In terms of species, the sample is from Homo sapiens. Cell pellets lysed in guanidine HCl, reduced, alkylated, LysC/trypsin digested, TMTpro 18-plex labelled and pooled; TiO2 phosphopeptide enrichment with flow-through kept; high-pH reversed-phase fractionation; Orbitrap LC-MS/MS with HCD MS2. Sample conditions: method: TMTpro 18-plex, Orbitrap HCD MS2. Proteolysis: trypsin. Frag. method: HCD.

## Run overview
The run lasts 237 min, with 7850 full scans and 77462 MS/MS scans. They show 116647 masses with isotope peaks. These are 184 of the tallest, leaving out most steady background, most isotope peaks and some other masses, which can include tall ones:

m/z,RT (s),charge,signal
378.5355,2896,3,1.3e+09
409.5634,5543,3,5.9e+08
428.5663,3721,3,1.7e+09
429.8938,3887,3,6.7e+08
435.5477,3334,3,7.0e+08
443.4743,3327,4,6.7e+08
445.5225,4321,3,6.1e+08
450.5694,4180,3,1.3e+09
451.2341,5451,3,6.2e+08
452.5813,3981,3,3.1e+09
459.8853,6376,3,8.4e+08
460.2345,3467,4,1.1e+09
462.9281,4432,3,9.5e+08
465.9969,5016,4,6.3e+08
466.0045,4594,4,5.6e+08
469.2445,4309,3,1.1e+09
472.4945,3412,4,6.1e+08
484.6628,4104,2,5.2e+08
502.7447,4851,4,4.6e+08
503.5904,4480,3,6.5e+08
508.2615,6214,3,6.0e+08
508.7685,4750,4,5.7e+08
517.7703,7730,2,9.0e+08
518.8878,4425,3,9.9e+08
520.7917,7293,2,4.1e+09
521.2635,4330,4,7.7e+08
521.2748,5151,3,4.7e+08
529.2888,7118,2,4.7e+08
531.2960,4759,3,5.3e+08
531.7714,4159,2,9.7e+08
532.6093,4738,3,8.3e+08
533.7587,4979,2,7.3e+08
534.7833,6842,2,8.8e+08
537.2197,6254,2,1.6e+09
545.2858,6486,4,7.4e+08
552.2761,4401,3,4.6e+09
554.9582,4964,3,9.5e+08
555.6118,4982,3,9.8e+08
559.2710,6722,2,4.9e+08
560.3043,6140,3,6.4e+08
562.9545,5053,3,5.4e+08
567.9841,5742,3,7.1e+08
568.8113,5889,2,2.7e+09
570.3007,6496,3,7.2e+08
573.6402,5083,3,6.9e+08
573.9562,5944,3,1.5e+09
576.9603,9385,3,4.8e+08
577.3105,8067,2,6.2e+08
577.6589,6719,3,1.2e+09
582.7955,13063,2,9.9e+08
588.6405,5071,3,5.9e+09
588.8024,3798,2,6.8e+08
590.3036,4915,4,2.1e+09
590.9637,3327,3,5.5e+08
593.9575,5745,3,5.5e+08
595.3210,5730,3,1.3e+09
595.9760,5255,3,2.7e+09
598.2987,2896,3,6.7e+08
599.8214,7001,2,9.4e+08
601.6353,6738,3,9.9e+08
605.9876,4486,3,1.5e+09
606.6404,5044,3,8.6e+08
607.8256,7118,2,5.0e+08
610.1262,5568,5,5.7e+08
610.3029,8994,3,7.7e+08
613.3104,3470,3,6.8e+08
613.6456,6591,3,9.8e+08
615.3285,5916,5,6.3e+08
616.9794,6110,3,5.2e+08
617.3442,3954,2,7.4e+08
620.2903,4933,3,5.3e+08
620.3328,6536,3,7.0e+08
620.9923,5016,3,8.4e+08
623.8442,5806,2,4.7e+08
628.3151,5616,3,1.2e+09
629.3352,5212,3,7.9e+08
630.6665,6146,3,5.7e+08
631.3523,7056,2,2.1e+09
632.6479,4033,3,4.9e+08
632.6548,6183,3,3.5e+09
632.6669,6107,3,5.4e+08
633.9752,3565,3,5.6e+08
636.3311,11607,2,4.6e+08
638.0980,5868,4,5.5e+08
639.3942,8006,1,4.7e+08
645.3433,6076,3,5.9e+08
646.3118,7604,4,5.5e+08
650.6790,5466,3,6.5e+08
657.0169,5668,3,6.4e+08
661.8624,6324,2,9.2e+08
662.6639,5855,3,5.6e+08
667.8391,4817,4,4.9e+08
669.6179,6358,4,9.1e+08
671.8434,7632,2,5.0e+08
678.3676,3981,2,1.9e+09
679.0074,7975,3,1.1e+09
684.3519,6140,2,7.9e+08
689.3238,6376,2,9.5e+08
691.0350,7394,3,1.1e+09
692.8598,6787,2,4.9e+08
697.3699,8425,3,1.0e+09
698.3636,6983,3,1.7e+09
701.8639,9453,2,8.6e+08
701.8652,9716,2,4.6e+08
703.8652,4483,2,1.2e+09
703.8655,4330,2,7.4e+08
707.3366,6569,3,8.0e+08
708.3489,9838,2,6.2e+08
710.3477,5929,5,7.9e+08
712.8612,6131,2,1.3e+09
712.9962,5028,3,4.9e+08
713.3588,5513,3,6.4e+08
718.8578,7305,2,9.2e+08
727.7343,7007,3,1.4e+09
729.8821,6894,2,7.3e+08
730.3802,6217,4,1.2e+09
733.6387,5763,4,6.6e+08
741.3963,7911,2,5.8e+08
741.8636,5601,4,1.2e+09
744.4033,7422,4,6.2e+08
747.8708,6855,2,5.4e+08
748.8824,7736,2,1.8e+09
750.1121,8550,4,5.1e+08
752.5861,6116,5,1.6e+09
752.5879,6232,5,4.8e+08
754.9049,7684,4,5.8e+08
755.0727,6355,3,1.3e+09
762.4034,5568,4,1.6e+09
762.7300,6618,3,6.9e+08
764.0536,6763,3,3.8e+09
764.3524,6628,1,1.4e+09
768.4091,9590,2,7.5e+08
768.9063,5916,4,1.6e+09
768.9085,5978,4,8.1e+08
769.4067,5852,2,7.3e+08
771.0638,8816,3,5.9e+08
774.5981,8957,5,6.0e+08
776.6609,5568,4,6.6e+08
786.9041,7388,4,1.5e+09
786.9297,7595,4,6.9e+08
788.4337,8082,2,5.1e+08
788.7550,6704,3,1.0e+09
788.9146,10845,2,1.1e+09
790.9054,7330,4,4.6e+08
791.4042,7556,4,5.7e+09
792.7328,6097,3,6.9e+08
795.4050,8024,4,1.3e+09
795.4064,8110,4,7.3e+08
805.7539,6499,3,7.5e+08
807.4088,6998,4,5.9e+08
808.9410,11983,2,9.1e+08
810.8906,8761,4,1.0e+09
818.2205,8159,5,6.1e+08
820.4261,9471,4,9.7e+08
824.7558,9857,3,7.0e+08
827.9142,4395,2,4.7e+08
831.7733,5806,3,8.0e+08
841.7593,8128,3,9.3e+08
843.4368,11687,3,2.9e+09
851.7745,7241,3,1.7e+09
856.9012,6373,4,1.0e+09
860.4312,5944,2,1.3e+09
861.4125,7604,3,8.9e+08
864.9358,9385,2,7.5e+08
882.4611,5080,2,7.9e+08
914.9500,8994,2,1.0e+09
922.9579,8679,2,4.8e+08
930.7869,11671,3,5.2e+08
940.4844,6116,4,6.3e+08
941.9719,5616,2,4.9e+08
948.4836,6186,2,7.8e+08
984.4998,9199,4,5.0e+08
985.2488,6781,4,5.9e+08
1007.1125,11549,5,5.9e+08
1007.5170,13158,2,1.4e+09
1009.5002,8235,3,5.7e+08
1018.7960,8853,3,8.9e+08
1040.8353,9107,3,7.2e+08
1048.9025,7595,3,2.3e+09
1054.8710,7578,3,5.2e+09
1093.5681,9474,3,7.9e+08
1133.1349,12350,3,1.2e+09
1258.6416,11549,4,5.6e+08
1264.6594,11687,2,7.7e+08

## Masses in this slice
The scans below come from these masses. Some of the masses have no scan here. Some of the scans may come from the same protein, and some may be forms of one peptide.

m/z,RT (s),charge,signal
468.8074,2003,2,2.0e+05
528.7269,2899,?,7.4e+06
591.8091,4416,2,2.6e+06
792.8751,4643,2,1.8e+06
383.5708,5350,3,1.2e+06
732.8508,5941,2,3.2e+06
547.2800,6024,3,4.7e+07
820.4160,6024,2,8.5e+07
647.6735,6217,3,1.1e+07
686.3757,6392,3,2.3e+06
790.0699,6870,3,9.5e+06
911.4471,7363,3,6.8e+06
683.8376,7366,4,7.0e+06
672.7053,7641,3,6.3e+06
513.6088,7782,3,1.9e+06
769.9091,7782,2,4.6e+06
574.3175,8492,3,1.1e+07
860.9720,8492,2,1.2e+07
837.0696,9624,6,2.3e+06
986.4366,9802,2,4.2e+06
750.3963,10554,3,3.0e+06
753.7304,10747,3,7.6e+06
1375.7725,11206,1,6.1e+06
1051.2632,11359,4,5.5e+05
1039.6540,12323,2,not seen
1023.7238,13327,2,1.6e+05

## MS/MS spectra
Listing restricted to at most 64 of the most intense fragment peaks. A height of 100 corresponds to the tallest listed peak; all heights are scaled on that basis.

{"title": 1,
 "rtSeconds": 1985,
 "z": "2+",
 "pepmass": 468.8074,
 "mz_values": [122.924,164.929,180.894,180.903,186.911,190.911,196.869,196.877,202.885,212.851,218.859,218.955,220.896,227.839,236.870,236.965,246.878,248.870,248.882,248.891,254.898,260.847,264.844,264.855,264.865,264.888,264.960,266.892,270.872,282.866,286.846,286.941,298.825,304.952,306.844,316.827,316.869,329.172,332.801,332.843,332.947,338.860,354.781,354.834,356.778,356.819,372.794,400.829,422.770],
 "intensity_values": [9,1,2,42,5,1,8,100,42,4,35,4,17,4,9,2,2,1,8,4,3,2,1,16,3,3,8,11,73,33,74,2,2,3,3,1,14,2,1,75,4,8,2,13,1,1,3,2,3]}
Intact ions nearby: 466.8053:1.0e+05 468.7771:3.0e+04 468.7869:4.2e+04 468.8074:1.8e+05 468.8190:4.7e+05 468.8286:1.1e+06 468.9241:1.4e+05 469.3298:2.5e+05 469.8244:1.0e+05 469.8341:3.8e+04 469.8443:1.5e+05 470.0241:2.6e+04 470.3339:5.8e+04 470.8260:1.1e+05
Shortlist: none found

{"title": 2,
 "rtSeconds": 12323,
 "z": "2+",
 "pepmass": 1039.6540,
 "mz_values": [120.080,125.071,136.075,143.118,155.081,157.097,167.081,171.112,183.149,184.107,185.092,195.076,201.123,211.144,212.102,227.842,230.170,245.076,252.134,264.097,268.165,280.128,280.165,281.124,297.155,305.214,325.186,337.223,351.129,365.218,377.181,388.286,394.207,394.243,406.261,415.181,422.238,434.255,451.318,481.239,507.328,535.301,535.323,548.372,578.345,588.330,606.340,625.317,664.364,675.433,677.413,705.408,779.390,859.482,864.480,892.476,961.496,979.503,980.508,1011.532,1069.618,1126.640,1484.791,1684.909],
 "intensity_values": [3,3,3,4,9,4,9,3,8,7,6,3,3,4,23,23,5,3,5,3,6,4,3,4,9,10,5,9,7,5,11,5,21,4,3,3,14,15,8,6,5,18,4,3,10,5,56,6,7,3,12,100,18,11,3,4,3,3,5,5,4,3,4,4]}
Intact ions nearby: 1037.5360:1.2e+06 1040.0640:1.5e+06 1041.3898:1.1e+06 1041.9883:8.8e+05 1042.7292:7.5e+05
Shortlist: no peptide assigned

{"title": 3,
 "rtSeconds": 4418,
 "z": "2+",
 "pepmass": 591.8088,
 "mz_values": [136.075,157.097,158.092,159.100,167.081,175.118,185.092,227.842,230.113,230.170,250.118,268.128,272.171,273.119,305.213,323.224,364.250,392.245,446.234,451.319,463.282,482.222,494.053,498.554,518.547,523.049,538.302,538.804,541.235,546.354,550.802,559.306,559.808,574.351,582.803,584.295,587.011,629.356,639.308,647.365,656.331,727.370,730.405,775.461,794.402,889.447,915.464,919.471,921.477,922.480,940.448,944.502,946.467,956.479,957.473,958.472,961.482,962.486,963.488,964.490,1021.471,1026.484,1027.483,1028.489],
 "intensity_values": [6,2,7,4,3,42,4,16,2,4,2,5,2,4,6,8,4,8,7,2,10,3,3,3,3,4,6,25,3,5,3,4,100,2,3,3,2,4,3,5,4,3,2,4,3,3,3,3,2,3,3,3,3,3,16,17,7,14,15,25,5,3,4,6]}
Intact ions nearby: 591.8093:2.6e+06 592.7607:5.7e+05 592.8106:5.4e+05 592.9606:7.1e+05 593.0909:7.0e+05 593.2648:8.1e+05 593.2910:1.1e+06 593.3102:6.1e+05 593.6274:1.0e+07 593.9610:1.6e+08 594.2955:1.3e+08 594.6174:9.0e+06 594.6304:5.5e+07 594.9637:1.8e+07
Shortlist:
1) [TMTpro]-SAPSM[Oxidation]VDR (0.99)
From: Tetratricopeptide repeat protein 39C (TTC39C, Q8N584)
Labelled peaks:
| m/z | ion |
|---|---|
| 158.09 | y1-NH3 |
| 175.12 | y1 |
| 273.12 | y2-NH3 |
| 305.21 | tag ion |
| 364.25 | a1 |
| 392.25 | b1 |
| 463.28 | b2 |
| 559.81 | p-CH4SO^2 |
| 582.80 | p-H2O^2 |
| 629.36 | b4-H2O |
| 647.37 | b4 |
| 656.33 | y6-CH4SO |
| 727.37 | y7-CH4SO |
| 730.41 | b5-CH4SO |
| 794.40 | b5 |
| 944.50 | b7-CH4SO |

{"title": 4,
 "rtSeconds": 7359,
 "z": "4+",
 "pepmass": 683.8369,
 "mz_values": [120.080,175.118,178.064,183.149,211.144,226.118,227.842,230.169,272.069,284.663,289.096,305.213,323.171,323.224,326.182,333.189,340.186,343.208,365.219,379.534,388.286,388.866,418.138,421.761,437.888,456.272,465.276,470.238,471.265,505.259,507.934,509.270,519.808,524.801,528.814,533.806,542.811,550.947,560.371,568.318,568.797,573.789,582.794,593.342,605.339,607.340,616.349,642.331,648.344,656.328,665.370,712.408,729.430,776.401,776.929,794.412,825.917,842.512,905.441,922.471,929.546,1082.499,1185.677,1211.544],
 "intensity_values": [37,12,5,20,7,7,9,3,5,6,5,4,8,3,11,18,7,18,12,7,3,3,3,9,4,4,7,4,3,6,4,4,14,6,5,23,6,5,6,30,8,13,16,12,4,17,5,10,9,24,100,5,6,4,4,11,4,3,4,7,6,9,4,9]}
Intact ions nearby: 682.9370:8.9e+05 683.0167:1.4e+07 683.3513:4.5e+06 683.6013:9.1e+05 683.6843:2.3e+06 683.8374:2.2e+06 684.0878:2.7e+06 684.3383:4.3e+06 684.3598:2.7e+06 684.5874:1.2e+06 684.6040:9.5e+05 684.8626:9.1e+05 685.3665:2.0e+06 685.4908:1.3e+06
Shortlist:
1) [TMTpro]-RANT[Phospho]LSHFPIEC[Carbamidomethyl]QEPPQPAR (0.99)
From: TBC1 domain family member 1 (TBC1D1, Q86TI0)
Labelled peaks:
| m/z | ion |
|---|---|
| 120.08 | imm(F) |
| 175.12 | y1 |
| 183.15 | internal-PI-CO |
| 211.14 | internal-PI |
| 226.12 | internal-PQ |
| 284.66 | y5^2 |
| 289.10 | internal-C[Carbamidomethyl]Q |
| 305.21 | tag ion |
| 323.17 | internal-PPQ |
| 326.18 | y3-NH3 |
| 333.19 | y6^2 |
| 340.19 | internal-PIE |
| 343.21 | y3 |
| 365.22 | b4-H3PO4^2 |
| 388.87 | b7^3 |
| 418.14 | internal-EC[Carbamidomethyl]Q |
| 421.76 | b5-H3PO4^2 |
| 437.89 | b8^3 |
| 465.28 | b6-H3PO4^2 |
| 470.24 | b9^3 |
| 471.27 | y4 |
| 505.26 | b6-H2O^2 |
| 507.93 | b10^3 |
| 533.81 | b7-H3PO4^2 |
| 550.95 | b11^3 |
| 568.32 | y5 |
| 573.79 | b7-H2O^2 |
| 582.79 | b7^2 |
| 607.34 | b8-H3PO4^2 |
| 648.34 | y6-NH3 |
| 656.33 | b8^2 |
| 665.37 | y6 |
| 712.41 | b10-H3PO4^2 |
| 729.43 | b4-H3PO4 |
| 776.40 | y7-H2O |
| 776.93 | b11-H3PO4^2 |
| 794.41 | y7 |
| 825.92 | b11^2 |
| 842.51 | b5-H3PO4 |
| 905.44 | y8-NH3 |
| 922.47 | y8 |
| 929.55 | b6-H3PO4 |
| 1082.50 | y9 |
| 1211.54 | y10 |

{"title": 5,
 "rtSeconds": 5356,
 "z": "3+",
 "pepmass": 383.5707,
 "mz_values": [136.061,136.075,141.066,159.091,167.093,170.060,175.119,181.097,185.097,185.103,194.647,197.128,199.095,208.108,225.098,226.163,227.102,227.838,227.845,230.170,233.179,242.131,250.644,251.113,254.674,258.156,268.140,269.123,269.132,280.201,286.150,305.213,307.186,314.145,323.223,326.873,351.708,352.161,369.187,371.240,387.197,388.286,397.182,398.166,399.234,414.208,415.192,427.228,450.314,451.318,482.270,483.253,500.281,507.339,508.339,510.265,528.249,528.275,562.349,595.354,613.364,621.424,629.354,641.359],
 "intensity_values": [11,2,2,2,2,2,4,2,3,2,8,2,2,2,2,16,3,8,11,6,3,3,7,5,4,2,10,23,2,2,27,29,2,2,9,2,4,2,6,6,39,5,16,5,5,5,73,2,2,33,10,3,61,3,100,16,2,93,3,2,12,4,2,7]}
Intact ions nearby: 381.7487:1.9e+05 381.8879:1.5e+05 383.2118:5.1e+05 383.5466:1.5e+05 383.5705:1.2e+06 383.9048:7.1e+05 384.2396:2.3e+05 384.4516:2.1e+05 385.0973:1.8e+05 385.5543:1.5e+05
Shortlist:
1) ERELLGK[TMTpro] (0.95)
From: Extended synaptotagmin-1 (ESYT1, Q9BSJ8)
Labelled peaks:
| m/z | ion |
|---|---|
| 199.10 | b3-H2O^2 |
| 226.16 | y1^2 |
| 254.67 | y2^2 |
| 258.16 | a2 |
| 268.14 | b2-H2O |
| 269.12 | b2-NH3 |
| 286.15 | b2 |
| 305.21 | tag ion |
| 387.20 | a3 |
| 397.18 | b3-H2O |
| 398.17 | b3-NH3 |
| 399.23 | internal-REL |
| 415.19 | b3 |
| 451.32 | y1 |
| 500.28 | a4 |
| 508.34 | y2 |
| 510.27 | b4-H2O |
| 528.28 | b4 |
| 613.36 | a5 |
| 621.42 | y3 |
| 641.36 | b5 |

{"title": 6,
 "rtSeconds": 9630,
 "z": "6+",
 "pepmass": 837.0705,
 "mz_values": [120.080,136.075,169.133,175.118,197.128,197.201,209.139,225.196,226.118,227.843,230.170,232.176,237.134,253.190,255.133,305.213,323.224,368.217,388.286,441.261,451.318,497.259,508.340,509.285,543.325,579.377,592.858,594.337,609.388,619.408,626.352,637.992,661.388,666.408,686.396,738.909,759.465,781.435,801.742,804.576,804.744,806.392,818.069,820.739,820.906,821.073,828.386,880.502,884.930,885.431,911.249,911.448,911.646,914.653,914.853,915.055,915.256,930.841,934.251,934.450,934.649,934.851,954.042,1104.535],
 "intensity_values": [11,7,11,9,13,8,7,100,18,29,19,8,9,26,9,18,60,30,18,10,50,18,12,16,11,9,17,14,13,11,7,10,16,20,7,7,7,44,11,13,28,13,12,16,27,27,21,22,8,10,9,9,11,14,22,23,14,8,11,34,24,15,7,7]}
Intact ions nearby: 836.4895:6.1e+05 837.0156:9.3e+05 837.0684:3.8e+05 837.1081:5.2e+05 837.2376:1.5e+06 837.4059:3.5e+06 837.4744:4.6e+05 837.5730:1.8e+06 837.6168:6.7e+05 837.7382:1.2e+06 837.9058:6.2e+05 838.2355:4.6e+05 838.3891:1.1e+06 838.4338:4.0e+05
Shortlist: unknown

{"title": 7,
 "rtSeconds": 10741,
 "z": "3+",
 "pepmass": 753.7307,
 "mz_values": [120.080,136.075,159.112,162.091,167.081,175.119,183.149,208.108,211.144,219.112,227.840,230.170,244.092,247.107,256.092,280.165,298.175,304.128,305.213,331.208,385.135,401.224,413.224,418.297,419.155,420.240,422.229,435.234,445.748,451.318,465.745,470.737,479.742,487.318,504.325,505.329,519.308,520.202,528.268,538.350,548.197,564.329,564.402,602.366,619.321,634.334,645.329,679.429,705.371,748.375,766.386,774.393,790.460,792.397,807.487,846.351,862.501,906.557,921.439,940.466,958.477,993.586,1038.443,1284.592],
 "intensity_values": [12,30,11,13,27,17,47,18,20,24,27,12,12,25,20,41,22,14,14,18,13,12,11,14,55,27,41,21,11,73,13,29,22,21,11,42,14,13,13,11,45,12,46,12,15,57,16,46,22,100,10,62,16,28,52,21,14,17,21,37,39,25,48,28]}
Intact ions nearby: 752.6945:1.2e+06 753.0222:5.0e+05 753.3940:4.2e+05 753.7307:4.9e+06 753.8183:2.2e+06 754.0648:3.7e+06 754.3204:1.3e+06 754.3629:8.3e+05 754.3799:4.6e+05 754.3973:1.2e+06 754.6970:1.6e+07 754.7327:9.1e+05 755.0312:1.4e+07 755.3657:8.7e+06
Shortlist:
1) [TMTpro]-DVDAS[Phospho]PSPLSVQDLK[TMTpro] (0.75)
2) [TMTpro]-DVDASPS[Phospho]PLSVQDLK[TMTpro] (0.25)
From: SURP and G-patch domain-containing protein 1 (SUGP1, Q8IWZ8)
Labelled peaks for the first candidate:
| m/z | ion |
|---|---|
| 280.17 | internal-SPL-H2O |
| 298.18 | internal-SPL |
| 305.21 | tag ion |
| 420.24 | b1 |
| 451.32 | y1 |
| 519.31 | b2 |
| 564.40 | y2 |
| 602.37 | y8^2 |
| 634.33 | b3 |
| 679.43 | y3 |
| 705.37 | b4 |
| 774.39 | b5-H3PO4 |
| 790.46 | y4-NH3 |
| 807.49 | y4 |
| 906.56 | y5 |
| 958.48 | b7-H3PO4 |
| 993.59 | y6 |
| 1038.44 | b7-H2O |

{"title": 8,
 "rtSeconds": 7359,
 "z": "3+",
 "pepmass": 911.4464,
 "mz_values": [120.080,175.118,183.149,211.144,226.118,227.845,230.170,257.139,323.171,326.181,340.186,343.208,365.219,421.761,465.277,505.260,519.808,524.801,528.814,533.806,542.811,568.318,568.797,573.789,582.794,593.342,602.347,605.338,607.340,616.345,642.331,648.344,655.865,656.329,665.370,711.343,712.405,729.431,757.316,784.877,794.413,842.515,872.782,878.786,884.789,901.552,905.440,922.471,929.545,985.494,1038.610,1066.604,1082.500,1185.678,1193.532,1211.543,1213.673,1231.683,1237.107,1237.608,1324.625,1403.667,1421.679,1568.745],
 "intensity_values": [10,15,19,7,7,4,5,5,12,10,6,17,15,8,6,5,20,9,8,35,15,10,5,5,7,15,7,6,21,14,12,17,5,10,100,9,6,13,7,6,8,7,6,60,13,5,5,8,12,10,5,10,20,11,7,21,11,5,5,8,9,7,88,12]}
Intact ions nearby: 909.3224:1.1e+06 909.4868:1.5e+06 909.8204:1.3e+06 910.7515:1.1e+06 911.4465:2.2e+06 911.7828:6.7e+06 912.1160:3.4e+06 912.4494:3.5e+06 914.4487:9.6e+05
The same neutral mass as scan 4, at another charge and at about the same time. Recurring here: scan 4's y1, y3, y5, y6, y7, y8, y9 and y10.
Shortlist:
1) [TMTpro]-RANT[Phospho]LSHFPIEC[Carbamidomethyl]QEPPQPAR (0.99)
From: TBC1 domain family member 1 (TBC1D1, Q86TI0)
Labelled peaks:
| m/z | ion |
|---|---|
| 120.08 | imm(F) |
| 175.12 | y1 |
| 183.15 | internal-PI-CO |
| 211.14 | internal-PI |
| 226.12 | internal-PQ |
| 323.17 | internal-PPQ |
| 326.18 | y3-NH3 |
| 340.19 | internal-PIE |
| 343.21 | y3 |
| 365.22 | b4-H3PO4^2 |
| 421.76 | b5-H3PO4^2 |
| 465.28 | b6-H3PO4^2 |
| 505.26 | b6-H2O^2 |
| 533.81 | b7-H3PO4^2 |
| 568.32 | y5 |
| 573.79 | b7-H2O^2 |
| 582.79 | b7^2 |
| 607.34 | b8-H3PO4^2 |
| 648.34 | y6-NH3 |
| 655.87 | b9-H3PO4^2 |
| 656.33 | b8^2 |
| 665.37 | y6 |
| 711.34 | y12^2 |
| 712.41 | b10-H3PO4^2 |
| 729.43 | b4-H3PO4 |
| 757.32 | internal-PIEC[Carbamidomethyl]QE |
| 784.88 | y13^2 |
| 794.41 | y7 |
| 842.52 | b5-H3PO4 |
| 878.79 | p-H3PO4^3 |
| 905.44 | p-H2O^3 |
| 922.47 | y8 |
| 929.55 | b6-H3PO4 |
| 985.49 | b14-H3PO4^2 |
| 1066.60 | b7-H3PO4 |
| 1082.50 | y9 |
| 1193.53 | y10-H2O |
| 1211.54 | y10 |
| 1213.67 | b8-H3PO4 |
| 1324.63 | y11 |
| 1403.67 | y12-H2O |
| 1421.68 | y12 |
| 1568.75 | y13 |

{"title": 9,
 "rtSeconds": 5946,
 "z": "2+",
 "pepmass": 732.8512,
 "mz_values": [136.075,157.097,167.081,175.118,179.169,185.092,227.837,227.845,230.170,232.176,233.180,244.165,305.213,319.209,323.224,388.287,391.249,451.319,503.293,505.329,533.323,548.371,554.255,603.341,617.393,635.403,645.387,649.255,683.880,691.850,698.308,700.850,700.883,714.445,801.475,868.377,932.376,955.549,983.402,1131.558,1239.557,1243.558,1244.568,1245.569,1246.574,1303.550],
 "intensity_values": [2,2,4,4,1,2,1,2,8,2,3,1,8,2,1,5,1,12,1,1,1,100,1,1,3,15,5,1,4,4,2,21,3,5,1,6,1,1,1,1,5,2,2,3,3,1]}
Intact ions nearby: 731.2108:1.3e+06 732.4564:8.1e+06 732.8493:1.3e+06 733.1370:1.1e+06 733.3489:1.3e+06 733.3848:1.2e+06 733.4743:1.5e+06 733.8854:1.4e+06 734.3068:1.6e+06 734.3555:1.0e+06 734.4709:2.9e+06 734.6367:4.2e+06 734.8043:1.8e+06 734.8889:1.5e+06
Shortlist:
1) [TMTpro]-LDGSM[Oxidation]SYSER (0.90)
From: Lymphoid-specific helicase (HELLS, Q9NRZ9)
Labelled peaks:
| m/z | ion |
|---|---|
| 136.08 | imm(Y) |
| 175.12 | y1 |
| 305.21 | tag ion |
| 505.33 | a2 |
| 533.32 | b2 |
| 554.26 | y4 |
| 700.85 | p-CH4SO^2 |
| 868.38 | y8-CH4SO |
| 932.38 | y8 |
| 983.40 | y9-CH4SO |

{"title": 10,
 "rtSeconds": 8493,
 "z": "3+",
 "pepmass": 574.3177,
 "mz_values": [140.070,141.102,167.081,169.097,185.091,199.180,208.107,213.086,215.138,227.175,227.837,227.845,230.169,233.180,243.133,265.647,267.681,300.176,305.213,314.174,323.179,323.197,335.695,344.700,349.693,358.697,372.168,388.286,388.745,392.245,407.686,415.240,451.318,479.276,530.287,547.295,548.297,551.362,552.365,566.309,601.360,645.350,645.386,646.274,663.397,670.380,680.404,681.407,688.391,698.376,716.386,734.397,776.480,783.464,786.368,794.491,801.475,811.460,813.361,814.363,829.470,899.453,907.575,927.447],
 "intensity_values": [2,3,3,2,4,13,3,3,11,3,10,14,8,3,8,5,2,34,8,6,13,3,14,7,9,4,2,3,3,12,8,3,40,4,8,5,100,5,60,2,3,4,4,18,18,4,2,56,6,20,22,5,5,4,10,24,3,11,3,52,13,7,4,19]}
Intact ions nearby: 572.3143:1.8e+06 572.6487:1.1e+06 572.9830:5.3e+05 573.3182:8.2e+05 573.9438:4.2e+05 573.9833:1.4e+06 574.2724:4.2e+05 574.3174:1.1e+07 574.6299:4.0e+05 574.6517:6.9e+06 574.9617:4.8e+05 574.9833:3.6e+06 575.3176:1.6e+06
Shortlist:
1) [TMTpro]-SSS[Phospho]PALIETK[TMTpro] (0.95)
From: Adenylate cyclase type 3 (ADCY3, O60266)
Labelled peaks:
| m/z | ion |
|---|---|
| 141.10 | internal-PA-CO |
| 169.10 | internal-PA |
| 199.18 | internal-LI-CO |
| 215.14 | internal-IE-CO |
| 227.18 | internal-LI |
| 243.13 | internal-IE |
| 267.68 | y2-H2O^2 |
| 305.21 | tag ion |
| 388.75 | y4-H2O^2 |
| 392.25 | b1 |
| 451.32 | y1 |
| 479.28 | b2 |
| 548.30 | b3-H3PO4 |
| 552.37 | y2 |
| 645.35 | b4-H3PO4 |
| 646.27 | b3 |
| 663.40 | y3-H2O |
| 681.41 | y3 |
| 716.39 | b5-H3PO4 |
| 776.48 | y4-H2O |
| 786.37 | a5 |
| 794.49 | y4 |
| 814.36 | b5 |
| 829.47 | b6-H3PO4 |
| 899.45 | a6 |
| 907.58 | y5 |
| 927.45 | b6 |

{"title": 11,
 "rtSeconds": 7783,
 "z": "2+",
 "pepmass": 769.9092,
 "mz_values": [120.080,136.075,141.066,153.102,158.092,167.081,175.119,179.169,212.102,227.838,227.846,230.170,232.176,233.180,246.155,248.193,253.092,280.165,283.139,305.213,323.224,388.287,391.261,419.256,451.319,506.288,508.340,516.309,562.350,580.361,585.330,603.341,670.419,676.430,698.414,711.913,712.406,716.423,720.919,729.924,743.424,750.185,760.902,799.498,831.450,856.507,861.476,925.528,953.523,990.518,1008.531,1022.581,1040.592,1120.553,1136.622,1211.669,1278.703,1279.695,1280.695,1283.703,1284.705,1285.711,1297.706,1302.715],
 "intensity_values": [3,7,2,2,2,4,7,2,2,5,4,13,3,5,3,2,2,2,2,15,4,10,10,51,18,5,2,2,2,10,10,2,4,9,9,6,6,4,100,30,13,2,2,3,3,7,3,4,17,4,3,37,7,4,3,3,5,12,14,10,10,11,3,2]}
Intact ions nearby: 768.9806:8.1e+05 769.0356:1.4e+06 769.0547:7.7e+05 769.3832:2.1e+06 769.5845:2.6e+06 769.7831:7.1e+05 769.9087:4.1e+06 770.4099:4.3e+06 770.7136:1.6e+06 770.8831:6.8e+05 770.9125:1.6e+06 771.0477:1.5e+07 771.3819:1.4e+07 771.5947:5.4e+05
Shortlist:
1) [TMTpro]-NPS[Phospho]IYEK[TMTpro] (0.99)
From: SAP30-binding protein (SAP30BP, Q9UHR5)
Labelled peaks:
| m/z | ion |
|---|---|
| 136.08 | imm(Y) |
| 305.21 | tag ion |
| 391.26 | a1 |
| 419.26 | b1 |
| 451.32 | y1 |
| 516.31 | b2 |
| 562.35 | y2-H2O |
| 580.36 | y2 |
| 585.33 | b3-H3PO4 |
| 698.41 | b4-H3PO4 |
| 720.92 | p-H3PO4^2 |
| 743.42 | y3 |
| 760.90 | p-H2O^2 |
| 856.51 | y4 |
| 861.48 | b5-H3PO4 |
| 925.53 | y5-H3PO4 |
| 990.52 | b6-H3PO4 |
| 1022.58 | y6-H3PO4 |
| 1120.55 | y6 |

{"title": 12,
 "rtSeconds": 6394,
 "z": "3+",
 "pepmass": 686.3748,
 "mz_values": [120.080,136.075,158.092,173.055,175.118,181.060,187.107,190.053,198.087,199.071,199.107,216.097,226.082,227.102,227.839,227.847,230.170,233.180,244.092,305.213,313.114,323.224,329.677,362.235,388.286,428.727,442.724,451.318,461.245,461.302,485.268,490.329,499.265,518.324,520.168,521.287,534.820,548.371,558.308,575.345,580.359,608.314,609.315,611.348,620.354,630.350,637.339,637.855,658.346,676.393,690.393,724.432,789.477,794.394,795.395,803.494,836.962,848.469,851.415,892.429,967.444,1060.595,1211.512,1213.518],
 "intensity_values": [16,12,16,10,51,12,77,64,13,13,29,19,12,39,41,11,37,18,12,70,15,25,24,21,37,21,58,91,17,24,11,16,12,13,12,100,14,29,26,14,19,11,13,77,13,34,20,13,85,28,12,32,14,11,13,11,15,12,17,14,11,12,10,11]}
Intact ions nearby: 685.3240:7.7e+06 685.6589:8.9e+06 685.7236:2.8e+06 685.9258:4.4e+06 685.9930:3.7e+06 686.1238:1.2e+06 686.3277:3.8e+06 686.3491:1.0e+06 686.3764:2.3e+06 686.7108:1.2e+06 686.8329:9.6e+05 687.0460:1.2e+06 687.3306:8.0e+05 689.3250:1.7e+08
Shortlist:
1) [TMTpro]-QEAGDSPPPAPGTPK[TMTpro] (0.90)
From: Transcription initiation factor TFIID subunit 6 (TAF6, P49848)
Labelled peaks:
| m/z | ion |
|---|---|
| 305.21 | tag ion |
| 451.32 | y1 |
| 534.82 | y8^2 |
| 548.37 | y2 |
| 803.49 | y5 |
| 892.43 | b6 |

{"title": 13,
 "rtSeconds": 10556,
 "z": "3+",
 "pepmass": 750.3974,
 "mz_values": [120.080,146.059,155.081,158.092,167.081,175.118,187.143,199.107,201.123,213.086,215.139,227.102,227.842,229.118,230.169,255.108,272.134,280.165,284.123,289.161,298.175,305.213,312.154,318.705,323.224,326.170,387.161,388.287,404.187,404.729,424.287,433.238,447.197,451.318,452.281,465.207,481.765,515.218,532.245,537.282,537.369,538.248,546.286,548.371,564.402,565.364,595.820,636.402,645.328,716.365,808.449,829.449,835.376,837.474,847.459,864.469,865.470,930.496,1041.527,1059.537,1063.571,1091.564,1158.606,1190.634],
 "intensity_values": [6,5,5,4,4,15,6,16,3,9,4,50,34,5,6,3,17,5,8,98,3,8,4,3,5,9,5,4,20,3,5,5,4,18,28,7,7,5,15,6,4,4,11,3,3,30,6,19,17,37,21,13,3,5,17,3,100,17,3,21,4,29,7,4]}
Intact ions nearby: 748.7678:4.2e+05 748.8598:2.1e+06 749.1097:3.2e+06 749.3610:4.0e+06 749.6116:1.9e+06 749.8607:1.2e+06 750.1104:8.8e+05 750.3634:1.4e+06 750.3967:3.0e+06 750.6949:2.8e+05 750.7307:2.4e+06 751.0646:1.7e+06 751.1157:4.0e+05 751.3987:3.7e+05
Shortlist:
1) [TMTpro]-FIADGGPEVETIALQN[Deamidated]NR (0.98)
From: SURP and G-patch domain-containing protein 1 (SUGP1, Q8IWZ8)
Labelled peaks:
| m/z | ion |
|---|---|
| 120.08 | imm(F) |
| 155.08 | internal-GP |
| 158.09 | y1-NH3 |
| 175.12 | y1 |
| 187.14 | internal-TI-CO |
| 199.11 | internal-PE-CO |
| 201.12 | internal-EV-CO |
| 215.14 | internal-TI |
| 227.10 | internal-PE |
| 229.12 | internal-EV |
| 272.13 | y2-NH3 |
| 284.12 | internal-GPE |
| 289.16 | y2 |
| 305.21 | tag ion |
| 326.17 | internal-PEV |
| 387.16 | y3-NH3 |
| 404.19 | y3 |
| 424.29 | a1 |
| 452.28 | b1 |
| 515.22 | y4-NH3 |
| 532.25 | y4 |
| 537.37 | a2 |
| 565.36 | b2 |
| 636.40 | b3 |
| 645.33 | y5 |
| 716.37 | y6 |
| 808.45 | b5 |
| 829.45 | y7 |
| 837.47 | a6 |
| 847.46 | b6-H2O |
| 865.47 | b6 |
| 930.50 | y8 |
| 1041.53 | y9-H2O |
| 1059.54 | y9 |
| 1063.57 | a8 |
| 1091.56 | b8 |
| 1158.61 | y10 |
| 1190.63 | b9 |

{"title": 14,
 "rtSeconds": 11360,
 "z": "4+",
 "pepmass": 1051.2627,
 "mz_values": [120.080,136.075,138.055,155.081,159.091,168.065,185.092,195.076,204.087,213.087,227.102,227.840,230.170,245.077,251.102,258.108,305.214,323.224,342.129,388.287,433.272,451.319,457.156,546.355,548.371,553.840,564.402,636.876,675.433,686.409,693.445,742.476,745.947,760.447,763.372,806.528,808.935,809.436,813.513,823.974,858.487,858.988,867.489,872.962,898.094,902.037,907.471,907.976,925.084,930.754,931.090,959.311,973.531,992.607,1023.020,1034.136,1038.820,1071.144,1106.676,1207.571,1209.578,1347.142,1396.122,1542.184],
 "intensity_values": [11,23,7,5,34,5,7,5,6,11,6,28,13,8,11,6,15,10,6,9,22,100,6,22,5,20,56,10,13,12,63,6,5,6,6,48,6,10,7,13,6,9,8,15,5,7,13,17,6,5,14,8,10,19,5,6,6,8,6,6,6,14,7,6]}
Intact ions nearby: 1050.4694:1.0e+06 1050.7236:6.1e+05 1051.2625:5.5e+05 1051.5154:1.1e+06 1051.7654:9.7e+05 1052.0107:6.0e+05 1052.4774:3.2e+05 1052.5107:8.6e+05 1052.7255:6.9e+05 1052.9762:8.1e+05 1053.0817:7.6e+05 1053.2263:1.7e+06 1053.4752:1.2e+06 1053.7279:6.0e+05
Shortlist:
1) [TMTpro]-QLPVAHRPS[Phospho]VFQSPDEDEEEDYEQWLEIK[TMTpro] (0.99)
From: SURP and G-patch domain-containing protein 1 (SUGP1, Q8IWZ8)
Labelled peaks:
| m/z | ion |
|---|---|
| 120.08 | imm(F) |
| 136.08 | imm(Y) |
| 159.09 | imm(W) |
| 185.09 | internal-SP |
| 213.09 | internal-PD |
| 245.08 | internal-DE |
| 258.11 | internal-EQ |
| 305.21 | tag ion |
| 342.13 | internal-PDE |
| 433.27 | b1 |
| 451.32 | y1 |
| 457.16 | internal-PDED |
| 546.36 | b2 |
| 553.84 | b7^2 |
| 564.40 | y2 |
| 636.88 | b9-H3PO4^2 |
| 675.43 | y3-H2O |
| 686.41 | b10-H3PO4^2 |
| 693.45 | y3 |
| 742.48 | b4 |
| 763.37 | b17^3 |
| 806.53 | y4 |
| 808.94 | b11^2 |
| 809.44 | b11^2 M+1 |
| 813.51 | b5 |
| 823.97 | b12-H3PO4^2 |
| 867.49 | b13-H3PO4^2 |
| 872.96 | b12^2 |
| 907.47 | b13-H2O^2 |
| 907.98 | b13-H2O^2 M+1 |
| 930.75 | b21^3 |
| 931.09 | b21^3 M+1 |
| 973.53 | b15-H3PO4^2 |
| 992.61 | y5 |
| 1106.68 | b7 |

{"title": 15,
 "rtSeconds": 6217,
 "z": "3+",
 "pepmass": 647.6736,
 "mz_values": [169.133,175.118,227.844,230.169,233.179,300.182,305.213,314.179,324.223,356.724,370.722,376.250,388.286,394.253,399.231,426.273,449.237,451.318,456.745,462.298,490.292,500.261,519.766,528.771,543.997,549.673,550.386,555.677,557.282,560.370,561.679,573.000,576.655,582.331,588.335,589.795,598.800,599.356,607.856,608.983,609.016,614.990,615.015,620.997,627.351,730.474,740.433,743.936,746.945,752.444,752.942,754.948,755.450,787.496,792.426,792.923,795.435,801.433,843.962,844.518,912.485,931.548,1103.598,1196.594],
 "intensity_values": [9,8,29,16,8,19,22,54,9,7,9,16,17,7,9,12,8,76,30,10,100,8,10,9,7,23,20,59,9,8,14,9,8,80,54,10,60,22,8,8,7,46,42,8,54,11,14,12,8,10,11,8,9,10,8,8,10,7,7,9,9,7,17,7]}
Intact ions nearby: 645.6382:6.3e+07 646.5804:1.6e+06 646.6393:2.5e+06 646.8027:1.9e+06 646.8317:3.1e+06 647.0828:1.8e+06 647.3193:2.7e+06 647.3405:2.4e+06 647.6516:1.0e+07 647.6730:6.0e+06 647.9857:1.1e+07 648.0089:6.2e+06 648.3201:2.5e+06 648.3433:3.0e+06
Shortlist:
1) [TMTpro]-ANHLGDSGGT[Phospho]PVK[TMTpro] (0.99)
From: TBC1 domain family member 1 (TBC1D1, Q86TI0)
Labelled peaks:
| m/z | ion |
|---|---|
| 305.21 | tag ion |
| 314.18 | b3^2 |
| 324.22 | y3^2 |
| 370.72 | b4^2 |
| 376.25 | b1 |
| 394.25 | y5-H3PO4^2 |
| 399.23 | b5^2 |
| 451.32 | y1 |
| 456.75 | b6^2 |
| 462.30 | a2 |
| 490.29 | b2 |
| 500.26 | b7^2 |
| 519.77 | b8-H2O^2 |
| 528.77 | b8^2 |
| 550.39 | y2 |
| 557.28 | b9^2 |
| 598.80 | b10-H3PO4^2 |
| 599.36 | a3 |
| 615.02 | p-H3PO4^3 |
| 627.35 | b3 |
| 730.47 | y4-H3PO4 |
| 740.43 | b4 |
| 787.50 | y5-H3PO4 |
| 844.52 | y6-H3PO4 |
| 912.49 | b6 |
| 931.55 | y7-H3PO4 |
| 1103.60 | y9-H3PO4 |
| 1196.59 | b10-H3PO4 |

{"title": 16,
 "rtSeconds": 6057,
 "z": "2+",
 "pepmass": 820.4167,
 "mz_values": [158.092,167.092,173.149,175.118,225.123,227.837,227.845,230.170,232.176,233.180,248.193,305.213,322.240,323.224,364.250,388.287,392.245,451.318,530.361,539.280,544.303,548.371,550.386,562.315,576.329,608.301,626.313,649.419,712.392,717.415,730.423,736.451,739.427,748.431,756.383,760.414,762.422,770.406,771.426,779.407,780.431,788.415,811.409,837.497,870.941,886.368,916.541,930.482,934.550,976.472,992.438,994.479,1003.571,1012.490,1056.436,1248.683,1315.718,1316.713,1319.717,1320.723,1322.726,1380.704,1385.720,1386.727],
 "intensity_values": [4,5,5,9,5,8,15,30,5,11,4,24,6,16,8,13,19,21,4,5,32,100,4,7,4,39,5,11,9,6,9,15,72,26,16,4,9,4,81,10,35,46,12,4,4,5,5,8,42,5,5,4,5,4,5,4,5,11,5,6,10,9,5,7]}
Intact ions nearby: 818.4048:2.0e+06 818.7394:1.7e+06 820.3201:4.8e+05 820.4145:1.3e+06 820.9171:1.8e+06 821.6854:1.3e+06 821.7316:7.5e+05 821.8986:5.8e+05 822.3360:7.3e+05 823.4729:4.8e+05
Shortlist:
1) [TMTpro]-SM[Oxidation]S[Phospho]PTSTPK[TMTpro] (0.99)
From: Pre-mRNA cleavage complex 2 protein Pcf11 (PCF11, O94913)
Labelled peaks:
| m/z | ion |
|---|---|
| 305.21 | tag ion |
| 364.25 | a1 |
| 392.25 | b1 |
| 451.32 | y1 |
| 530.36 | y2-H2O |
| 539.28 | b2 |
| 548.37 | y2 |
| 608.30 | b3-H3PO4 |
| 649.42 | y3 |
| 736.45 | y4 |
| 771.43 | p-H3PO4^2 |
| 788.42 | p-CH4SO^2 |
| 811.41 | p-H2O^2 |
| 837.50 | y5 |
| 886.37 | b5-H2O |
| 916.54 | y6-H2O |
| 934.55 | y6 |
| 994.48 | b7-H3PO4 |
| 1003.57 | y7-H3PO4 |

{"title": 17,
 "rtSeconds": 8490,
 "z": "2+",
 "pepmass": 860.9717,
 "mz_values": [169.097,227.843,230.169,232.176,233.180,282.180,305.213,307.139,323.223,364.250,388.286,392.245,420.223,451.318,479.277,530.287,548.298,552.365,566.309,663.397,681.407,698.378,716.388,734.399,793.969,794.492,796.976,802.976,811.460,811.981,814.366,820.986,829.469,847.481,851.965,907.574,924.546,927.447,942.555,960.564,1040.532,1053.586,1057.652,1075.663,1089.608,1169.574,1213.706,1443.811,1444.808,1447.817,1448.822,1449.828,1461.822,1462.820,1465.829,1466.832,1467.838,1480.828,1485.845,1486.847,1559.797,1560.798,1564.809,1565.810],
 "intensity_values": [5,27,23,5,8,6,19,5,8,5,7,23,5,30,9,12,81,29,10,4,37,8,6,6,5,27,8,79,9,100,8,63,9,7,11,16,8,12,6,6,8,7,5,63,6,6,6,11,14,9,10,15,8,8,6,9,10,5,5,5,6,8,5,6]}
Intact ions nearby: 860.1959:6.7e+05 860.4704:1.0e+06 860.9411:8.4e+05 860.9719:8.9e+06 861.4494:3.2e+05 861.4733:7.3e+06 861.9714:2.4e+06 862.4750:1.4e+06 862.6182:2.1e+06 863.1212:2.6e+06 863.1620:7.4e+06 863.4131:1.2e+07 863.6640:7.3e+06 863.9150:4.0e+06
The same neutral mass as scan 10, in a different charge state and at about the same time. Shared peaks include that scan's b2, b5, b6, y1, y2, y3, y4 and y5.
Shortlist:
1) [TMTpro]-SSS[Phospho]PALIETK[TMTpro] (0.99)
From: Adenylate cyclase type 3 (ADCY3, O60266)
Labelled peaks:
| m/z | ion |
|---|---|
| 169.10 | internal-PA |
| 282.18 | internal-PAL |
| 305.21 | tag ion |
| 364.25 | a1 |
| 392.25 | b1 |
| 451.32 | y1 |
| 479.28 | b2 |
| 548.30 | b3-H3PO4 |
| 552.37 | y2 |
| 663.40 | y3-H2O |
| 681.41 | y3 |
| 716.39 | b5-H3PO4 |
| 794.49 | y4 |
| 811.98 | p-H3PO4^2 |
| 814.37 | b5 |
| 829.47 | b6-H3PO4 |
| 851.97 | p-H2O^2 |
| 907.57 | y5 |
| 927.45 | b6 |
| 942.56 | b7-H3PO4 |
| 1040.53 | b7 |
| 1057.65 | y7-H2O |
| 1075.66 | y7 |
| 1169.57 | b8 |

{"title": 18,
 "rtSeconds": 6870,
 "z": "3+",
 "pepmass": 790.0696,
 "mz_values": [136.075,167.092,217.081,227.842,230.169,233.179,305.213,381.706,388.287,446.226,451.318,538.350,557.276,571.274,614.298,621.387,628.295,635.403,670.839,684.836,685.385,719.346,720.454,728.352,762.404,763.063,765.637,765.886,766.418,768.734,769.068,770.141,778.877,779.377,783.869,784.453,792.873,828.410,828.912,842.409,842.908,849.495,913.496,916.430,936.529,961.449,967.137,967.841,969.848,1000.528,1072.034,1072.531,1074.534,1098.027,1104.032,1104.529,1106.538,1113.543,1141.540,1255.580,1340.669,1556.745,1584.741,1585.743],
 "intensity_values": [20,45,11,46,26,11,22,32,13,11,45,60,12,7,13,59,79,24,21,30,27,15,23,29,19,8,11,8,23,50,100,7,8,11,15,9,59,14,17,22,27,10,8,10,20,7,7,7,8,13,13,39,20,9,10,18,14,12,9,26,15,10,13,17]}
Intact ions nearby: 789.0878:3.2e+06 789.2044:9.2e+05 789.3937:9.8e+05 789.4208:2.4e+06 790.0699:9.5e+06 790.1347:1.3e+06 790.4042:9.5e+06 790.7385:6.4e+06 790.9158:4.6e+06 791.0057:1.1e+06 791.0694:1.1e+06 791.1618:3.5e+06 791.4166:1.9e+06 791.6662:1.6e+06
Shortlist:
1) [TMTpro]-GREDESYNISEVM[Oxidation]SK[TMTpro] (0.99)
From: Lymphoid-specific helicase (HELLS, Q9NRZ9)
Labelled peaks:
| m/z | ion |
|---|---|
| 136.08 | imm(Y) |
| 305.21 | tag ion |
| 381.71 | b4^2 |
| 446.23 | b5^2 |
| 451.32 | y1 |
| 538.35 | y2 |
| 571.27 | b7^2 |
| 621.39 | y3-CH4SO |
| 628.30 | b8^2 |
| 684.84 | b9^2 |
| 685.39 | y3 |
| 719.35 | b10-H2O^2 |
| 720.45 | y4-CH4SO |
| 728.35 | b10^2 |
| 762.40 | b4 |
| 768.73 | p-CH4SO^3 |
| 769.07 | p-CH4SO^3 M+1 |
| 783.87 | b11-H2O^2 |
| 784.45 | y4 |
| 792.87 | b11^2 |
| 842.41 | b12^2 |
| 842.91 | b12^2 M+1 |
| 849.50 | y5-CH4SO |
| 913.50 | y5 |
| 936.53 | y6-CH4SO |
| 961.45 | b6-NH3 |
| 1000.53 | y6 |
| 1113.54 | a7 |
| 1141.54 | b7 |
| 1255.58 | b8 |
| 1556.75 | a11 |
| 1584.74 | b11 |
| 1585.74 | b11 M+1 |

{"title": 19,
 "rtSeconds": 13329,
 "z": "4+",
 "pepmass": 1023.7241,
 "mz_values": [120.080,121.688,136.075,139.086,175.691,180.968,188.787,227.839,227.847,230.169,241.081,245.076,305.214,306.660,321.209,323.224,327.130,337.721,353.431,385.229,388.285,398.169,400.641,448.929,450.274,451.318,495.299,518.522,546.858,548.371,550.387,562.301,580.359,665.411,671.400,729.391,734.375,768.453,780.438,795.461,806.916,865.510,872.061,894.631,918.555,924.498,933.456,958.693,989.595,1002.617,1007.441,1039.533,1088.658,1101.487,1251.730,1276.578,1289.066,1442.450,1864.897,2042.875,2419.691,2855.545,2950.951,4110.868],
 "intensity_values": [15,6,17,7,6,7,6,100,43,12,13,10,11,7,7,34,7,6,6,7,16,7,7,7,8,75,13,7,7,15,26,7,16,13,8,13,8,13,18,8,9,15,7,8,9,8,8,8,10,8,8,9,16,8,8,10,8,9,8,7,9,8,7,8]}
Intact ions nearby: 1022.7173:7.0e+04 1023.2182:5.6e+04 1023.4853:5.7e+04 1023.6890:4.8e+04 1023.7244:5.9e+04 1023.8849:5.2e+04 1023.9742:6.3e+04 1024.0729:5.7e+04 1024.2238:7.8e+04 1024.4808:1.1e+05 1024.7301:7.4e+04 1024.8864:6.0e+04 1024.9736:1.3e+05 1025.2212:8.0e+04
Shortlist:
1) [TMTpro]-NVLSSLAVYAEDS[Phospho]EPESDGEAGIEAVGS[Phospho]AAEEK[TMTpro] (0.20)
2) [TMTpro]-NVLSSLAVYAEDSEPES[Phospho]DGEAGIEAVGS[Phospho]AAEEK[TMTpro] (0.20)
3) [TMTpro]-NVLSSLAVYAEDS[Phospho]EPES[Phospho]DGEAGIEAVGSAAEEK[TMTpro] (0.15)
From: SAP30-binding protein (SAP30BP, Q9UHR5), if the peptide is right
Labelled peaks for the first candidate:
| m/z | ion |
|---|---|
| 136.08 | imm(Y) |
| 305.21 | tag ion |
| 451.32 | y1 |
| 580.36 | y2 |
| 780.44 | y4 |
| 918.56 | b6 |
| 989.60 | b7 |
| 1088.66 | b8 |
| 1251.73 | b9 |

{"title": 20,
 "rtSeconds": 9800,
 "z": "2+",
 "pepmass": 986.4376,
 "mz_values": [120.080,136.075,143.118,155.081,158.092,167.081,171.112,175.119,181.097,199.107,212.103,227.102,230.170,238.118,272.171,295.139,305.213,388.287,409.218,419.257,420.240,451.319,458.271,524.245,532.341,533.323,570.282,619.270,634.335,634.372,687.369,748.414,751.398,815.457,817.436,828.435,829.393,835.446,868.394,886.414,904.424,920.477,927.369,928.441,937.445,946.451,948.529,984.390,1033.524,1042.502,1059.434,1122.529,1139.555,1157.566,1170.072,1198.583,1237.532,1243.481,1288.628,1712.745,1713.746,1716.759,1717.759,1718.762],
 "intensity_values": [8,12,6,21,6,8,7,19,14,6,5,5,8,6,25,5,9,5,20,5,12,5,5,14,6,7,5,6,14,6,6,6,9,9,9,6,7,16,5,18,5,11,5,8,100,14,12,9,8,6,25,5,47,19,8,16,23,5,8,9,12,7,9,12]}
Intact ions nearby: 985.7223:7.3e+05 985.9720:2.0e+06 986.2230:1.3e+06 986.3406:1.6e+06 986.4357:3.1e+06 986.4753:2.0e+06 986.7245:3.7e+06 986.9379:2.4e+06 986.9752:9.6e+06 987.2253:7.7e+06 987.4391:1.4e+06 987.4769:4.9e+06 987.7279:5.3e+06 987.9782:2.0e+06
Shortlist:
1) [TMTpro]-GGLVS[Phospho]DAYGEDDFSR (0.99)
From: SAP30-binding protein (SAP30BP, Q9UHR5)
Labelled peaks:
| m/z | ion |
|---|---|
| 120.08 | imm(F) |
| 136.08 | imm(Y) |
| 158.09 | y1-NH3 |
| 175.12 | y1 |
| 305.21 | tag ion |
| 409.22 | y3 |
| 419.26 | b2 |
| 524.25 | y4 |
| 532.34 | b3 |
| 815.46 | b6-H3PO4 |
| 937.45 | p-H3PO4^2 |
| 1059.43 | y9 |
| 1243.48 | y11-H3PO4 |

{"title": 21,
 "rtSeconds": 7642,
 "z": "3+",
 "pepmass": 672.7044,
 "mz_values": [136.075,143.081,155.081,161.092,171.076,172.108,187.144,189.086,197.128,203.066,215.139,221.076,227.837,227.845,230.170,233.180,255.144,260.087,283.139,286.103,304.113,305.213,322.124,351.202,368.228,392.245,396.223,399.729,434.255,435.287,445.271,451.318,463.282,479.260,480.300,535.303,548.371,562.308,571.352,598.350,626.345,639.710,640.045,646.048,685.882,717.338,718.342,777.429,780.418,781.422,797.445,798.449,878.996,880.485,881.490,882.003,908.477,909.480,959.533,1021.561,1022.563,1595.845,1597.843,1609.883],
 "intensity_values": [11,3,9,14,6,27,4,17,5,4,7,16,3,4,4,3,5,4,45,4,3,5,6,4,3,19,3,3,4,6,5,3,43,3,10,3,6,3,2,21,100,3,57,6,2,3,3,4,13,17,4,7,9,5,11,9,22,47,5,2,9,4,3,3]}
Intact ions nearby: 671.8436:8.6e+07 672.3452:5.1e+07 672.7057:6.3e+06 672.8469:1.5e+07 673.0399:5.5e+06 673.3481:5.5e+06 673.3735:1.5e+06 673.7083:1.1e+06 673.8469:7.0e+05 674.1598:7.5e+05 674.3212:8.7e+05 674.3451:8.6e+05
Shortlist:
1) [TMTpro]-ETIELS[Phospho]PTGRPK[TMTpro] (0.90)
From: Lymphoid-specific helicase (HELLS, Q9NRZ9)
Labelled peaks:
| m/z | ion |
|---|---|
| 305.21 | tag ion |
| 434.26 | b1 |
| 451.32 | y1 |
| 480.30 | y6^2 |
| 535.30 | b2 |
| 548.37 | y2 |
| 571.35 | y8-H3PO4^2 |
| 640.05 | p-H3PO4^3 |
| 685.88 | b10-H3PO4^2 |
| 777.43 | b4 |
| 959.53 | b6-H3PO4 |

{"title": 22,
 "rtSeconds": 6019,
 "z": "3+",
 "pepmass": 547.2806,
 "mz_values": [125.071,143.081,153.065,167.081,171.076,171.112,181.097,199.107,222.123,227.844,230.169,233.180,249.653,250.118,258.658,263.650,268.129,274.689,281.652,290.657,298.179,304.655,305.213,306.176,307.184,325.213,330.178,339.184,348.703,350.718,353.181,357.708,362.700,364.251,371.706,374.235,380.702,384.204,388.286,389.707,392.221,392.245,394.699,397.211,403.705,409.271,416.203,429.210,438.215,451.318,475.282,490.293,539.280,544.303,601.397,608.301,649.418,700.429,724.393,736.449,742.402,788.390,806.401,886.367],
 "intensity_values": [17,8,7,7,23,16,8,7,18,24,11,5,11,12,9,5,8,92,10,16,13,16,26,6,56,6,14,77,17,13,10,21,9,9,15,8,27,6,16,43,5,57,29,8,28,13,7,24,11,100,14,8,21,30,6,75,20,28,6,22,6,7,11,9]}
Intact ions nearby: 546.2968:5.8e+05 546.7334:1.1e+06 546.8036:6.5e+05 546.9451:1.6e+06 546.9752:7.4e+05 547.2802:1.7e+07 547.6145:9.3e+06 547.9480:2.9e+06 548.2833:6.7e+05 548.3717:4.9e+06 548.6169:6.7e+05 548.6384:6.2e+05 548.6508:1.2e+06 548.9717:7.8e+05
Same neutral mass as scan 16, in a different charge state. The peaks in common include that scan's b1, b2, y1, y3 and y4.
Shortlist:
1) [TMTpro]-SM[Oxidation]S[Phospho]PTSTPK[TMTpro] (0.99)
From: Pre-mRNA cleavage complex 2 protein Pcf11 (PCF11, O94913)
Labelled peaks:
| m/z | ion |
|---|---|
| 274.69 | y2^2 |
| 305.21 | tag ion |
| 325.21 | y3^2 |
| 364.25 | a1 |
| 392.25 | b1 |
| 451.32 | y1 |
| 475.28 | b2-CH4SO |
| 539.28 | b2 |
| 608.30 | b3-H3PO4 |
| 649.42 | y3 |
| 736.45 | y4 |
| 806.40 | b5-H3PO4 |
| 886.37 | b5-H2O |

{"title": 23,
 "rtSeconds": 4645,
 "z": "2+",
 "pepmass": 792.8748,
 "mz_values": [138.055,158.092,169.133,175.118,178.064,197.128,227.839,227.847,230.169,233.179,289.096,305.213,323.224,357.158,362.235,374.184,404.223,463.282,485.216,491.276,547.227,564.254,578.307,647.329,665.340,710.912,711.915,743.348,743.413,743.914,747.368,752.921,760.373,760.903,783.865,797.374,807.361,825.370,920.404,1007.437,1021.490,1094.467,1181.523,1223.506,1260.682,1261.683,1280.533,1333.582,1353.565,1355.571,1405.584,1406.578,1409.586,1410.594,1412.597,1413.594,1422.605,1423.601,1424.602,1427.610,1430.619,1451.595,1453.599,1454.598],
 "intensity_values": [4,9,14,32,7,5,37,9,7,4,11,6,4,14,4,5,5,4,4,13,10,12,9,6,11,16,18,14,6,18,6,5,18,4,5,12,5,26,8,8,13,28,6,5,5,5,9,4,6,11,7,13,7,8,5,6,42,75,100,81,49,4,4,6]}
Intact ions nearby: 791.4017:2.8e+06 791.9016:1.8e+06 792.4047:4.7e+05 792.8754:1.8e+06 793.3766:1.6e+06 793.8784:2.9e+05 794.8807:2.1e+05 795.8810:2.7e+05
Shortlist:
1) [TMTpro]-GESSC[Carbamidomethyl]PVC[Carbamidomethyl]QTR (0.99)
From: E3 ubiquitin-protein ligase TRIM22 (TRIM22, Q8IYM9)
Labelled peaks:
| m/z | ion |
|---|---|
| 158.09 | y1-NH3 |
| 175.12 | y1 |
| 305.21 | tag ion |
| 357.16 | internal-C[Carbamidomethyl]PV |
| 362.24 | b1 |
| 404.22 | y3 |
| 463.28 | a2 |
| 485.22 | internal-PVC[Carbamidomethyl]Q |
| 491.28 | b2 |
| 547.23 | y4-NH3 |
| 564.25 | y4 |
| 578.31 | b3 |
| 647.33 | b4-H2O |
| 665.34 | b4 |
| 743.35 | y6-NH3 |
| 760.37 | y6 |
| 783.87 | p-H2O^2 |
| 797.37 | a5 |
| 807.36 | b5-H2O |
| 825.37 | b5 |
| 920.40 | y7 |
| 1007.44 | y8 |
| 1021.49 | b7 |
| 1094.47 | y9 |
| 1181.52 | b8 |
| 1223.51 | y10 |

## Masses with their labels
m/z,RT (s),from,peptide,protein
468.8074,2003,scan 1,unassigned,-
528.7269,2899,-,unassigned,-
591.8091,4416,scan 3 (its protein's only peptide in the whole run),[TMTpro]-SAPSM[Oxidation]VDR,TTC39C (rests on one peptide)
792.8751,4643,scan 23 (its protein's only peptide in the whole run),[TMTpro]-GESSC[Carbamidomethyl]PVC[Carbamidomethyl]QTR,TRIM22 (rests on one peptide)
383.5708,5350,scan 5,ERELLGK[TMTpro],ESYT1
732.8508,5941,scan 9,[TMTpro]-LDGSM[Oxidation]SYSER,HELLS
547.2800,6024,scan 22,[TMTpro]-SM[Oxidation]S[Phospho]PTSTPK[TMTpro],PCF11
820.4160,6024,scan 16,[TMTpro]-SM[Oxidation]S[Phospho]PTSTPK[TMTpro],PCF11
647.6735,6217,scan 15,[TMTpro]-ANHLGDSGGT[Phospho]PVK[TMTpro],TBC1D1
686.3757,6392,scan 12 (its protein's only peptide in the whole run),[TMTpro]-QEAGDSPPPAPGTPK[TMTpro],TAF6 (rests on one peptide)
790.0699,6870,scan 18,[TMTpro]-GREDESYNISEVM[Oxidation]SK[TMTpro],HELLS
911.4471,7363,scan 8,[TMTpro]-RANT[Phospho]LSHFPIEC[Carbamidomethyl]QEPPQPAR,TBC1D1
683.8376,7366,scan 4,[TMTpro]-RANT[Phospho]LSHFPIEC[Carbamidomethyl]QEPPQPAR,TBC1D1
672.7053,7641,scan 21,[TMTpro]-ETIELS[Phospho]PTGRPK[TMTpro],HELLS
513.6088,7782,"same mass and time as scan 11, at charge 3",[TMTpro]-NPS[Phospho]IYEK[TMTpro],SAP30BP
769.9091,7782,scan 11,[TMTpro]-NPS[Phospho]IYEK[TMTpro],SAP30BP
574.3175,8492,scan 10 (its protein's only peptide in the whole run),[TMTpro]-SSS[Phospho]PALIETK[TMTpro],ADCY3 (rests on one peptide)
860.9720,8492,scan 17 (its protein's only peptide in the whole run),[TMTpro]-SSS[Phospho]PALIETK[TMTpro],ADCY3 (rests on one peptide)
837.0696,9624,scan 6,unassigned,-
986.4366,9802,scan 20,[TMTpro]-GGLVS[Phospho]DAYGEDDFSR,SAP30BP
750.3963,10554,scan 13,[TMTpro]-FIADGGPEVETIALQN[Deamidated]NR,SUGP1
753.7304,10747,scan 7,[TMTpro]-DVDAS[Phospho]PSPLSVQDLK[TMTpro] (site uncertain),SUGP1
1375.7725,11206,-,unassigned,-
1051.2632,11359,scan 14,[TMTpro]-QLPVAHRPS[Phospho]VFQSPDEDEEEDYEQWLEIK[TMTpro],SUGP1
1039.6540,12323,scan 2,unassigned,-
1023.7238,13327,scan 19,[TMTpro]-NVLSSLAVYAEDS[Phospho]EPESDGEAGIEAVGS[Phospho]AAEEK[TMTpro] (only a guess),"SAP30BP, if the peptide is right"

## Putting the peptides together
- Scans 4, 8 and 15: 2 peptides of TBC1 domain family member 1 (TBC1D1, Q86TI0). These scans cover residues 593-612 and 643-655 of its 1168 residues.
- Scans 7, 13 and 14: 3 peptides of SURP and G-patch domain-containing protein 1 (SUGP1, Q8IWZ8). These scans cover residues 151-179, 273-290 and 405-419 of its 645 residues.
- Scans 9, 18 and 21: 3 peptides of Lymphoid-specific helicase (HELLS, Q9NRZ9). These scans cover residues 130-144, 498-509 and 645-654 of its 838 residues.
- Scans 11 and 20: 2 peptides of SAP30-binding protein (SAP30BP, Q9UHR5). These scans cover residues 39-53 and 161-167 of its 308 residues. Scan 19 may belong here too.